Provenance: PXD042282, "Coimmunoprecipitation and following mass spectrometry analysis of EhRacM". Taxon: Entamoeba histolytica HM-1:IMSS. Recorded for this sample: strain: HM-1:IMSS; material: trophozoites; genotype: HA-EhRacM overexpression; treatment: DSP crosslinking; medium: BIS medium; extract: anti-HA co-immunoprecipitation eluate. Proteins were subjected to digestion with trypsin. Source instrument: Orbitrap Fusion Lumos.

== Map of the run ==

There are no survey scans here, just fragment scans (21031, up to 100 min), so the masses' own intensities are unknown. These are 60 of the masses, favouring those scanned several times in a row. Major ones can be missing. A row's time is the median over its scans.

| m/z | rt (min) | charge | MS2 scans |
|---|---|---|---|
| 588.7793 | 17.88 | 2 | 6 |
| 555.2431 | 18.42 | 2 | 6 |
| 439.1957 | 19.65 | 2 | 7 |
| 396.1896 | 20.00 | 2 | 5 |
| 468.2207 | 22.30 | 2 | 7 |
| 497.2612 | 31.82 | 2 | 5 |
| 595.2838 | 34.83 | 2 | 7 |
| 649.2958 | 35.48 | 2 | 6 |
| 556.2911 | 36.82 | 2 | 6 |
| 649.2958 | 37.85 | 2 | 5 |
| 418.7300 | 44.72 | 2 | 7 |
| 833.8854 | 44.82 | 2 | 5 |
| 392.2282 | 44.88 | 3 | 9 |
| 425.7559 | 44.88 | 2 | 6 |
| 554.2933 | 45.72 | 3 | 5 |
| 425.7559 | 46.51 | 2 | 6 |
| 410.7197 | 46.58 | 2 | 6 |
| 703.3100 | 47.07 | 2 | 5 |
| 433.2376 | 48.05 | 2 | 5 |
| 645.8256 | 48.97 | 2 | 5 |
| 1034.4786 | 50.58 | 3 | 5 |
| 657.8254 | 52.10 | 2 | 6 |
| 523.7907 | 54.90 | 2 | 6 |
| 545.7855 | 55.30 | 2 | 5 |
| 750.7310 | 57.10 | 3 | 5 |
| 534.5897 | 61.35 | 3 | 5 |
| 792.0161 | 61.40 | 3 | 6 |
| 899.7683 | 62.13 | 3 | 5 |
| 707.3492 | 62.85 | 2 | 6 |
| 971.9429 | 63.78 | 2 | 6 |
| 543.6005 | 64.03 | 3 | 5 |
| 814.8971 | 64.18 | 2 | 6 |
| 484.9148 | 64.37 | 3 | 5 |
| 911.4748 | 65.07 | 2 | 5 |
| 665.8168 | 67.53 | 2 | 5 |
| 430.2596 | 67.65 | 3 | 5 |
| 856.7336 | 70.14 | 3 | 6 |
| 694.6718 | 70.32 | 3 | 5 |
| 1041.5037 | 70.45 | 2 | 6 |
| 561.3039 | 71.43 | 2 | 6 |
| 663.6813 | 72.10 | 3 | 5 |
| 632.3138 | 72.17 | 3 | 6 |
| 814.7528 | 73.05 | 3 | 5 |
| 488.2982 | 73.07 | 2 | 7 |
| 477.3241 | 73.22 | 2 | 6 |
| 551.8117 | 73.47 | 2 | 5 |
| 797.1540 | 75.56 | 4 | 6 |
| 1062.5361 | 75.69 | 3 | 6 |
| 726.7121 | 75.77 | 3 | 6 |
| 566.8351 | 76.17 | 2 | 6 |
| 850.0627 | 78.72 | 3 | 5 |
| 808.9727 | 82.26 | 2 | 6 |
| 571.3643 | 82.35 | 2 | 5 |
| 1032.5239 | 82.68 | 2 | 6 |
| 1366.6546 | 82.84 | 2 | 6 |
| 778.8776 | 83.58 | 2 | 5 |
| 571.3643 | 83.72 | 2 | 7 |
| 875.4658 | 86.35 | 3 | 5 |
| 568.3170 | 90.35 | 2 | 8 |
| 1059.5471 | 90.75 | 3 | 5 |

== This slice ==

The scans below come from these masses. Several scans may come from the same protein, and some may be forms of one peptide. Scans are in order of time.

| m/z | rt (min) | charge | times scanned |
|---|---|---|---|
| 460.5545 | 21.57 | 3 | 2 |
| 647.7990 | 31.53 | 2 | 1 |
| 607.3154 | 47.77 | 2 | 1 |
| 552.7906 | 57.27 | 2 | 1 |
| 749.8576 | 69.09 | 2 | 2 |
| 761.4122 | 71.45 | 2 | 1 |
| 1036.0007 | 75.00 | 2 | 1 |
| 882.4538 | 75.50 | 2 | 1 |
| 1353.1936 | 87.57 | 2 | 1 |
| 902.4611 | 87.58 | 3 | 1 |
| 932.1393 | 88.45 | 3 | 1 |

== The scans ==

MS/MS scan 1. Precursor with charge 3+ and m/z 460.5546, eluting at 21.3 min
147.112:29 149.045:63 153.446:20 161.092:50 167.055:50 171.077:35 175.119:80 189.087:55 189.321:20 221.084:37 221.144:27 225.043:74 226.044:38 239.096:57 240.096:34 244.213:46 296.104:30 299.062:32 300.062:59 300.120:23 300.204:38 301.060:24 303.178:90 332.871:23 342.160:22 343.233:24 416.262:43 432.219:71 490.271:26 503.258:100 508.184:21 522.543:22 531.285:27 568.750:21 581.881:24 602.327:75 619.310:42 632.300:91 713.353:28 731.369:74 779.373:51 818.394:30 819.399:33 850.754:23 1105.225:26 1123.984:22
Candidate peptides:
* KLTM(+15.99)EEEAEQR (confidence 99%)
From: Sec6 protein, putative (EHI_081420, C4M5A1)
Identified fragments:
y1: 175.12
y2: 303.18
b3: 343.23
y3: 432.22
b4: 490.27
y4: 503.26
b5: 619.31
y5: 632.30

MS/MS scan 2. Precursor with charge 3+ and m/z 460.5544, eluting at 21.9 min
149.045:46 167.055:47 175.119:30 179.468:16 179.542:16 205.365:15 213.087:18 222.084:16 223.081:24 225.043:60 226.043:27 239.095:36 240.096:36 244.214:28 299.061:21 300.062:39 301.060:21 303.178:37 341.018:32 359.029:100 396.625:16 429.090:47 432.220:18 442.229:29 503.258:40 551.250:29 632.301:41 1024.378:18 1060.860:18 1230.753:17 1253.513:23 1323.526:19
Same precursor as scan 1. Shared peaks include scan 1's y1, y2, y3, y4 and y5.
Candidate peptides:
* KLTM(+15.99)EEEAEQR (confidence 99%)
From: Sec6 protein, putative (EHI_081420, C4M5A1)
Identified fragments:
y1: 175.12
y2: 303.18
y3: 432.22
y4: 503.26
y5: 632.30

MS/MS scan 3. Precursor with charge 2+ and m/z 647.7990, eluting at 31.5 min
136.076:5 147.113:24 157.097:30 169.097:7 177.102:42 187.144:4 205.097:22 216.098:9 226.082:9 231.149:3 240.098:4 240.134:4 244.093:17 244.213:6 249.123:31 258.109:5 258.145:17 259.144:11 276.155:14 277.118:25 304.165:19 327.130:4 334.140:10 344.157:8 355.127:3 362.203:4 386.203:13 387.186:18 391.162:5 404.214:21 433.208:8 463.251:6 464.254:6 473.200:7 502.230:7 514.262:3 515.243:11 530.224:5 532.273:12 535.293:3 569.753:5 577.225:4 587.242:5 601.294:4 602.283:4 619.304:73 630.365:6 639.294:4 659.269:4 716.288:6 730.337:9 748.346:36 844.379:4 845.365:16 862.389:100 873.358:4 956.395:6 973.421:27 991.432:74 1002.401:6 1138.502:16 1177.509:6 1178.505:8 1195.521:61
Candidate peptides:
* VGFENESQQEK (confidence 99%)
From: Uncharacterized protein (EHI_155310, C4LW84)
Identified fragments:
y1: 147.11
b2: 157.10
int(GF-CO): 177.10
int(GF): 205.10
int(SQ): 216.10
int(EN-H2O): 226.08
int(QE-H2O): 240.10
int(EN): 244.09
int(FE-CO): 249.12
int(QE): 258.11
y2-H2O: 258.15
y2: 276.16
int(FE): 277.12
b3: 304.17
int(GFE): 334.14
int(SQQ): 344.16
y3-H2O: 386.20
y3-NH3: 387.19
int(FEN): 391.16
y3: 404.21
b4: 433.21
int(ESQQ): 473.20
y4-H2O: 514.26
y4-NH3: 515.24
b5-NH3: 530.22
y4: 532.27
y9(2+): 569.75
y5-H2O: 601.29
y5-NH3: 602.28
y5: 619.30
b6-NH3: 659.27
y6-H2O: 730.34
y6: 748.35
y7-H2O: 844.38
y7-NH3: 845.37
y7: 862.39
y8-H2O: 973.42
y8: 991.43
y9: 1138.50
y10-H2O: 1177.51
y10-NH3: 1178.51
y10: 1195.52

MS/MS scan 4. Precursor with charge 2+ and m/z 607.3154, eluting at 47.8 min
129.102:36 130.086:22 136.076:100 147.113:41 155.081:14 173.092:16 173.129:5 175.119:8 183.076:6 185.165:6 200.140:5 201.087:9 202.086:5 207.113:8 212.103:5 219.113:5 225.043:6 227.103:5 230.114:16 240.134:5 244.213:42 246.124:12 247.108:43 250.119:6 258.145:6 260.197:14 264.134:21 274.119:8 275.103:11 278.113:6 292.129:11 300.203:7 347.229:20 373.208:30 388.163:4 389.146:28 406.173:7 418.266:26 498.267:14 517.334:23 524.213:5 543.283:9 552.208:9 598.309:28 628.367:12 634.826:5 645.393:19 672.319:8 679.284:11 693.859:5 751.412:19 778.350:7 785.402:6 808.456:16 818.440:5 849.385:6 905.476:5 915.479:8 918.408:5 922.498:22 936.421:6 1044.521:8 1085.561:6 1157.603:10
Candidate peptides:
* QYNYQVASLK (confidence 99%)
From: Uncharacterized protein (EHI_155310, C4LW84)
Identified fragments:
y1-H2O: 129.10
y1-NH3: 130.09
imm Y: 136.08
y1: 147.11
int(VAS-H2O): 240.13
int(YN-CO): 250.12
int(VAS): 258.15
y2: 260.20
a2: 264.13
b2-H2O: 274.12
b2-NH3: 275.10
int(YN): 278.11
b2: 292.13
y3: 347.23
b3-H2O: 388.16
b3-NH3: 389.15
b3: 406.17
y4: 418.27
y5: 517.33
y9(2+): 543.28
b4-NH3: 552.21
prec-H2O(2+): 598.31
y6-NH3: 628.37
y6: 645.39
b5-H2O: 679.28
b6-H2O: 778.35
y7: 808.46
b7-H2O: 849.39
y8-NH3: 905.48
y8: 922.50
b8-H2O: 936.42
y9: 1085.56
Probably co-isolated: EAAYTQLEDGEKIPEK/3 at m/z 607.63, with b2 201.09, y3 373.21, y8 915.48, y9 1044.52, y10 1157.60

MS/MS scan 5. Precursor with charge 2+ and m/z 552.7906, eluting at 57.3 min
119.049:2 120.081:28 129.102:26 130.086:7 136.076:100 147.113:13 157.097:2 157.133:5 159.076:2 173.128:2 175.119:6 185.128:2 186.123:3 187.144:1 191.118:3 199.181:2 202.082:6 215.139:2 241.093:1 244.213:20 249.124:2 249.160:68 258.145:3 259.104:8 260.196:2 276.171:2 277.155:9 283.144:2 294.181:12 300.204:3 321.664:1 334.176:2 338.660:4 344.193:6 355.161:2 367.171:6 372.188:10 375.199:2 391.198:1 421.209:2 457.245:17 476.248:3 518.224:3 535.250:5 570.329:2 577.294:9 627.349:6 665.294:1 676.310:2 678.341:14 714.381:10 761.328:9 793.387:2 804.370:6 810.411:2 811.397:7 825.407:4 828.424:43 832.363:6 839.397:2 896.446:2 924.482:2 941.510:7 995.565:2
Candidate peptides:
* YINSGIYFK (confidence 99%)
From: Uncharacterized protein (EHI_155310, C4LW84)
Identified fragments:
imm F: 120.08
y1-H2O: 129.10
y1-NH3: 130.09
imm Y: 136.08
y1: 147.11
int(NS): 202.08
int(NSG-H2O): 241.09
a2: 249.16
int(SGI): 258.15
int(NSG): 259.10
y2-H2O: 276.17
b2: 277.16
y2: 294.18
int(GIY): 334.18
int(INSG): 372.19
b3: 391.20
int(SGIY): 421.21
y3: 457.25
b5-NH3: 518.22
b5: 535.25
y4: 570.33
y5: 627.35
y6: 714.38
b7-H2O: 793.39
y7-H2O: 810.41
b7: 811.40
y7: 828.42
y8-NH3: 924.48
y8: 941.51

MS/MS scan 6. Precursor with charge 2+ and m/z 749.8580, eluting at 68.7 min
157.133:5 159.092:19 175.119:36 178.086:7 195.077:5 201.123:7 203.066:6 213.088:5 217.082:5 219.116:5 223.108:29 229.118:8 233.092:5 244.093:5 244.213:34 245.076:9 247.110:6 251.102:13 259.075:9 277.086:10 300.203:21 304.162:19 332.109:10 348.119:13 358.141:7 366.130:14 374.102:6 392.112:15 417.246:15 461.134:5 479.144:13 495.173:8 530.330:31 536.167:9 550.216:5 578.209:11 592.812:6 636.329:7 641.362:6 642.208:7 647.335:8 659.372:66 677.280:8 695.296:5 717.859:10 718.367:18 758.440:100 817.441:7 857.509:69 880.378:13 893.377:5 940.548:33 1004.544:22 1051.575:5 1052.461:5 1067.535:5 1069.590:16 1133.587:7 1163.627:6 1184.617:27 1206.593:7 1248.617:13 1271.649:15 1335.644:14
Candidate peptides:
* YSDEM(+15.99)VVELIER (confidence 99%)
From: Toxin resistance protein, putative (EHI_012570, C4LTP3)
Identified fragments:
y1: 175.12
int(VE-CO): 201.12
int(SD): 203.07
int(DE-CO): 217.08
int(M(+15.99)V-CO): 219.12
a2: 223.11
int(VE): 229.12
b2-H2O: 233.09
int(DE): 245.08
int(M(+15.99)V): 247.11
b2: 251.10
int(EM(+15.99)-H2O): 259.08
int(EM(+15.99)): 277.09
y2: 304.16
int(SDE): 332.11
b3-H2O: 348.12
b3: 366.13
int(DEM(+15.99)-H2O): 374.10
int(DEM(+15.99)): 392.11
y3: 417.25
int(SDEM(+15.99)): 479.14
b4: 495.17
y4: 530.33
b5-CH4SO: 578.21
y5-H2O: 641.36
b5: 642.21
y5: 659.37
b6-CH4SO: 677.28
prec-CH4SO(2+): 717.86
y6: 758.44
y7: 857.51
y8-CH4SO: 940.55
y8: 1004.54
y9-CH4SO: 1069.59
y9: 1133.59
y10-CH4SO: 1184.62
y10: 1248.62
y11-CH4SO: 1271.65
y11: 1335.64

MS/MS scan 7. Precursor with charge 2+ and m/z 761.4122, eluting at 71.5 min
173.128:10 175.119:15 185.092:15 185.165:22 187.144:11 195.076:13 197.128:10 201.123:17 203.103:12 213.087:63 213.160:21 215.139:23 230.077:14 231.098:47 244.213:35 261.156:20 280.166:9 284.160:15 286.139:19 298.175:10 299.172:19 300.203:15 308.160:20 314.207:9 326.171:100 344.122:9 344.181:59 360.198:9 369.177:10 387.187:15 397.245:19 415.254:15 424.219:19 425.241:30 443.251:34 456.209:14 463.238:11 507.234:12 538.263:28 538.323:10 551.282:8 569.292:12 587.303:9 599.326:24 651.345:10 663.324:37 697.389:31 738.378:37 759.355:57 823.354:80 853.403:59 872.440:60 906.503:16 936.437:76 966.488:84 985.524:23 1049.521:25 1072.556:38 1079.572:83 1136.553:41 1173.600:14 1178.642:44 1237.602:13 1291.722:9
Candidate peptides:
* ETIVILDSLNYNK (confidence 99%)
From: Toxin resistance protein, putative (EHI_012570, C4LTP3)
Identified fragments:
int(SL-CO): 173.13
int(IV-CO): 185.17
int(TI-CO): 187.14
int(TI-H2O): 197.13
int(SL): 201.12
a2: 203.10
b2-H2O: 213.09
int(IV): 213.16
int(TI): 215.14
b2: 231.10
y2: 261.16
int(TIV): 314.21
b3-H2O: 326.17
b3: 344.18
a4: 415.25
y3: 424.22
b4-H2O: 425.24
b4: 443.25
y4: 538.26
b5-H2O: 538.32
y5: 651.35
y6: 738.38
y7: 853.40
y8: 966.49
y9: 1079.57
y10: 1178.64
y11: 1291.72
Probably co-isolated: GDLTSLLC(+57.02)GVM(+15.99)ANR/2 at m/z 761.87, with y1 175.12, b3 286.14, y3 360.20, b4 387.19, y4 507.23, b6 587.30, y6 663.32, y7 823.35, y8 936.44, y9 1049.52, y10 1136.55, y11 1237.60

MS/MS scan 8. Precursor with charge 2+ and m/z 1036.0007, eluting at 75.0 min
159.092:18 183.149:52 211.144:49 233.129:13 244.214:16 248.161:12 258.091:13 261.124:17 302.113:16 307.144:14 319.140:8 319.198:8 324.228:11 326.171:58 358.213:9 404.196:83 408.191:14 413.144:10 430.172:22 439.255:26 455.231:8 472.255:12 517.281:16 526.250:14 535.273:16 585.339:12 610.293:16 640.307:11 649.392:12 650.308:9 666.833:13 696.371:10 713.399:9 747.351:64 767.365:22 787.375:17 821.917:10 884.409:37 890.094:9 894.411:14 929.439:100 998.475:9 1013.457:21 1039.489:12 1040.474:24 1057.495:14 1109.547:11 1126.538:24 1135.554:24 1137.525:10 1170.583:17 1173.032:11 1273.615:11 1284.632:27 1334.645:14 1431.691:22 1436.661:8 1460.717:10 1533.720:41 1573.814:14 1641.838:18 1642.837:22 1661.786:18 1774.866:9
Candidate peptides:
* WDQPLFNIQPGEELPC(+57.02)K (confidence 99%)
From: Toxin resistance protein, putative (EHI_012570, C4LTP3)
Identified fragments:
imm W: 159.09
b2: 302.11
y2: 307.14
int(PLF): 358.21
y3: 404.20
b3-NH3: 413.14
b3: 430.17
int(PLFN): 472.26
y4: 517.28
int(PGEEL): 526.25
int(PLFNI): 585.34
b5: 640.31
int(PLFNIQ): 713.40
b6: 787.38
y8: 929.44
y9-H2O: 1039.49
y9-NH3: 1040.47
y9: 1057.50
y10: 1170.58
y11: 1284.63
y12: 1431.69
y14: 1641.84
y14 isotope: 1642.84

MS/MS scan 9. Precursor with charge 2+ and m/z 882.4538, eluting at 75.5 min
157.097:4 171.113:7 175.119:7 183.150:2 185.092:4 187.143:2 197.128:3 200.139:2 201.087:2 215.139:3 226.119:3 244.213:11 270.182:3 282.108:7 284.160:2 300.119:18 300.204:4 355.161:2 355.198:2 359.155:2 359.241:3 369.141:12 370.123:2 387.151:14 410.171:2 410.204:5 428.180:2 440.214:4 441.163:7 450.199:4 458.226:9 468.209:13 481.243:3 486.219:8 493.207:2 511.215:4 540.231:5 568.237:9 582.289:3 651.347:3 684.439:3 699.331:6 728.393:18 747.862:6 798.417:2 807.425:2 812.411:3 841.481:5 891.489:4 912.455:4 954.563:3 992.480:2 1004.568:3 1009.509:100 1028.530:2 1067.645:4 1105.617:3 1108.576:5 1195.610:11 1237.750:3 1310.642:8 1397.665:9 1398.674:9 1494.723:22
Candidate peptides:
* IGVPSDSVPNFYEALR (confidence 99%)
From: Sec6 protein, putative (EHI_081420, C4M5A1)
Identified fragments:
int(GV): 157.10
b2: 171.11
y1: 175.12
int(PS): 185.09
int(VP): 197.13
int(EA): 201.09
b3: 270.18
int(PSD-H2O): 282.11
int(VPS): 284.16
int(PSD): 300.12
y3: 359.24
int(PSDS): 387.15
int(PSDSV): 486.22
int(FYEA): 511.22
y5: 651.35
y12(2+): 699.33
y13(2+): 747.86
y6: 798.42
y7: 912.46
y8-NH3: 992.48
y8: 1009.51
y9: 1108.58
y10: 1195.61
y11: 1310.64
y12: 1397.67
y12 isotope: 1398.67
y13: 1494.72

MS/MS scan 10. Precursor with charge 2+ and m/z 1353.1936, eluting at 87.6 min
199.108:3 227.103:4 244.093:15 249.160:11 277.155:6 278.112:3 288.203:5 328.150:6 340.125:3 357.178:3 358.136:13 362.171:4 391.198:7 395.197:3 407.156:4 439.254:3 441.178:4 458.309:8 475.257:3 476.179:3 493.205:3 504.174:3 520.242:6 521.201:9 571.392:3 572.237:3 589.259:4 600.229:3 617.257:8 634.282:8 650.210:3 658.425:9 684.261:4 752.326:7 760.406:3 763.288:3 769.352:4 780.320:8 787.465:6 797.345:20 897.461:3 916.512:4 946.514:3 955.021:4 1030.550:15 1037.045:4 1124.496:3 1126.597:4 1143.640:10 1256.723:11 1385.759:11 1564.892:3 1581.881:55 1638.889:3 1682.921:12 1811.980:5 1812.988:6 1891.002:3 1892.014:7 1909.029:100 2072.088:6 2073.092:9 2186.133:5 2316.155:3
Candidate peptides:
* YINENYPETPVELINEESLGILR (confidence 99%)
From: Toxin resistance protein, putative (EHI_012570, C4LTP3)
Identified fragments:
int(TP): 199.11
int(PE): 227.10
int(NE): 244.09
a2: 249.16
b2: 277.16
int(NY): 278.11
y2: 288.20
int(PET): 328.15
int(NEN-H2O): 340.13
int(INE): 357.18
int(NEN): 358.14
b3: 391.20
int(ENY): 407.16
int(PVEL): 439.25
y4: 458.31
b4: 520.24
int(NENY): 521.20
y5: 571.39
b5-NH3: 617.26
b5: 634.28
y6: 658.43
a6: 769.35
b6-NH3: 780.32
y7: 787.47
b6: 797.35
y8: 916.51
y17-NH3(2+): 946.51
y17(2+): 955.02
y9: 1030.55
b9: 1124.50
y10-NH3: 1126.60
y10: 1143.64
y11: 1256.72
y12: 1385.76
y14: 1581.88
y15: 1682.92
y16: 1811.98
y16 isotope: 1812.99
y17-H2O: 1891.00
y17-NH3: 1892.01
y17: 1909.03
y18: 2072.09
y18 isotope: 2073.09
y19: 2186.13

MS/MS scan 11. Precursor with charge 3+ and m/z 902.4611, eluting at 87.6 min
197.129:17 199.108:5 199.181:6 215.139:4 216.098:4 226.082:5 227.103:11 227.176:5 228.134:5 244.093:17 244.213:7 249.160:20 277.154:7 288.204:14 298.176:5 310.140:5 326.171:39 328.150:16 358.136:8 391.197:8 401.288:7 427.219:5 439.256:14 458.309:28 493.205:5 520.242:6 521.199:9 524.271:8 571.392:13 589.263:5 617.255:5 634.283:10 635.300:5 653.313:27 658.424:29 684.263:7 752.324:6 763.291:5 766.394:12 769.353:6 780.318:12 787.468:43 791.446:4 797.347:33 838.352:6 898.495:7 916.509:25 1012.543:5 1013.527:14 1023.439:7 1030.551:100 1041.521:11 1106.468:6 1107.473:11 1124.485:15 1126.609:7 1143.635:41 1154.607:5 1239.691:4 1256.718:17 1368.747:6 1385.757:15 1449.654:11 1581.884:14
The same neutral mass as scan 10, at another charge and at about the same time. Recurring here: scan 10's y6, y7, y8, y9, y10, y11, y12 and y14.
Candidate peptides:
* YINENYPETPVELINEESLGILR (confidence 99%)
From: Toxin resistance protein, putative (EHI_012570, C4LTP3)
Identified fragments:
int(PV): 197.13
int(TP): 199.11
int(LI-CO): 199.18
int(NE-CO): 216.10
int(NE-H2O): 226.08
int(PE): 227.10
int(LI): 227.18
int(IN): 228.13
int(NE): 244.09
a2: 249.16
b2: 277.15
y2: 288.20
int(TPV): 298.18
int(PET-H2O): 310.14
int(PVE): 326.17
int(PET): 328.15
int(NEN): 358.14
b3: 391.20
y3: 401.29
int(ETPV): 427.22
int(PVEL): 439.26
y4: 458.31
b4: 520.24
int(NENY): 521.20
int(PETPV): 524.27
y5: 571.39
b5-NH3: 617.26
b5: 634.28
int(PETPVE): 653.31
y6: 658.42
a6: 769.35
b6-NH3: 780.32
y7: 787.47
y14(2+): 791.45
b6: 797.35
y8-H2O: 898.50
y8: 916.51
y9-H2O: 1012.54
y9-NH3: 1013.53
b8: 1023.44
y9: 1030.55
b9-H2O: 1106.47
b9: 1124.49
y10-NH3: 1126.61
y10: 1143.64
y11-NH3: 1239.69
y11: 1256.72
y12-NH3: 1368.75
y12: 1385.76
b12: 1449.65
y14: 1581.88

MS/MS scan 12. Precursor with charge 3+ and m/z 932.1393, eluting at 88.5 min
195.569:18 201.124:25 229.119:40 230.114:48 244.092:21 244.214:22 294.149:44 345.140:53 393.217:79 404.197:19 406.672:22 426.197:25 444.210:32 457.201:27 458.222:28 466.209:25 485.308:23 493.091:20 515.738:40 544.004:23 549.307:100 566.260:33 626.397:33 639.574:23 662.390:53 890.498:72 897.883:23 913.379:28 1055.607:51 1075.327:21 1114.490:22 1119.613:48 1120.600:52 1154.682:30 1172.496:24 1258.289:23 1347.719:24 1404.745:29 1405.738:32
Candidate peptides:
* QDTVESSTTVTQIDAVTQDIIGVVM(+15.99)K (confidence 90%)
From: Toxin resistance protein, putative (EHI_012570, C4LTP3)
Identified fragments:
int(TV): 201.12
int(VE): 229.12
int(TQ): 230.11
b2: 244.09
y2: 294.15
b3: 345.14
y3: 393.22
b4-H2O: 426.20
b4: 444.21
int(TQID): 458.22
y5-CH4SO: 485.31
y5: 549.31
y6: 662.39
y8: 890.50
y10-CH4SO: 1055.61
y10: 1119.61
y11-CH4SO: 1154.68
y13: 1404.75
y13 isotope: 1405.74

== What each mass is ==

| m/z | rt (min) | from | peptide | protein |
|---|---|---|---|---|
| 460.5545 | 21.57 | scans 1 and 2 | KLTM(+15.99)EEEAEQR | Sec6 protein, putative (C4M5A1) |
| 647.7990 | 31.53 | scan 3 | VGFENESQQEK | Uncharacterized protein (C4LW84) |
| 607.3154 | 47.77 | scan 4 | QYNYQVASLK | Uncharacterized protein (C4LW84) |
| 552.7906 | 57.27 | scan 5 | YINSGIYFK | Uncharacterized protein (C4LW84) |
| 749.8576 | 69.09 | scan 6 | YSDEM(+15.99)VVELIER | Toxin resistance protein, putative (C4LTP3) |
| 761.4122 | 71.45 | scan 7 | ETIVILDSLNYNK | Toxin resistance protein, putative (C4LTP3) |
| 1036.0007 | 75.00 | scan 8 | WDQPLFNIQPGEELPC(+57.02)K | Toxin resistance protein, putative (C4LTP3) |
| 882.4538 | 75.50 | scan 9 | IGVPSDSVPNFYEALR | Sec6 protein, putative (C4M5A1) |
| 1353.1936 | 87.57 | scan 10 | YINENYPETPVELINEESLGILR | Toxin resistance protein, putative (C4LTP3) |
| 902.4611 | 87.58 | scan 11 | YINENYPETPVELINEESLGILR | Toxin resistance protein, putative (C4LTP3) |
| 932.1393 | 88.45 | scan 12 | QDTVESSTTVTQIDAVTQDIIGVVM(+15.99)K | Toxin resistance protein, putative (C4LTP3) |

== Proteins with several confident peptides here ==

- Scans 1, 2 and 9: 2 peptides of Sec6 protein, putative (EHI_081420, C4M5A1). These scans cover residues 19-29 and 379-394 of its 766 residues.
- Scans 3, 4 and 5: 3 peptides of Uncharacterized protein (EHI_155310, C4LW84). These scans cover residues 68-76, 82-91 and 160-170 of its 214 residues.
- Scans 6, 7, 8, 10, 11 and 12: 5 peptides of Toxin resistance protein, putative (EHI_012570, C4LTP3). These scans cover residues 24-46, 74-86, 126-137, 147-163 and 183-208 of its 276 residues.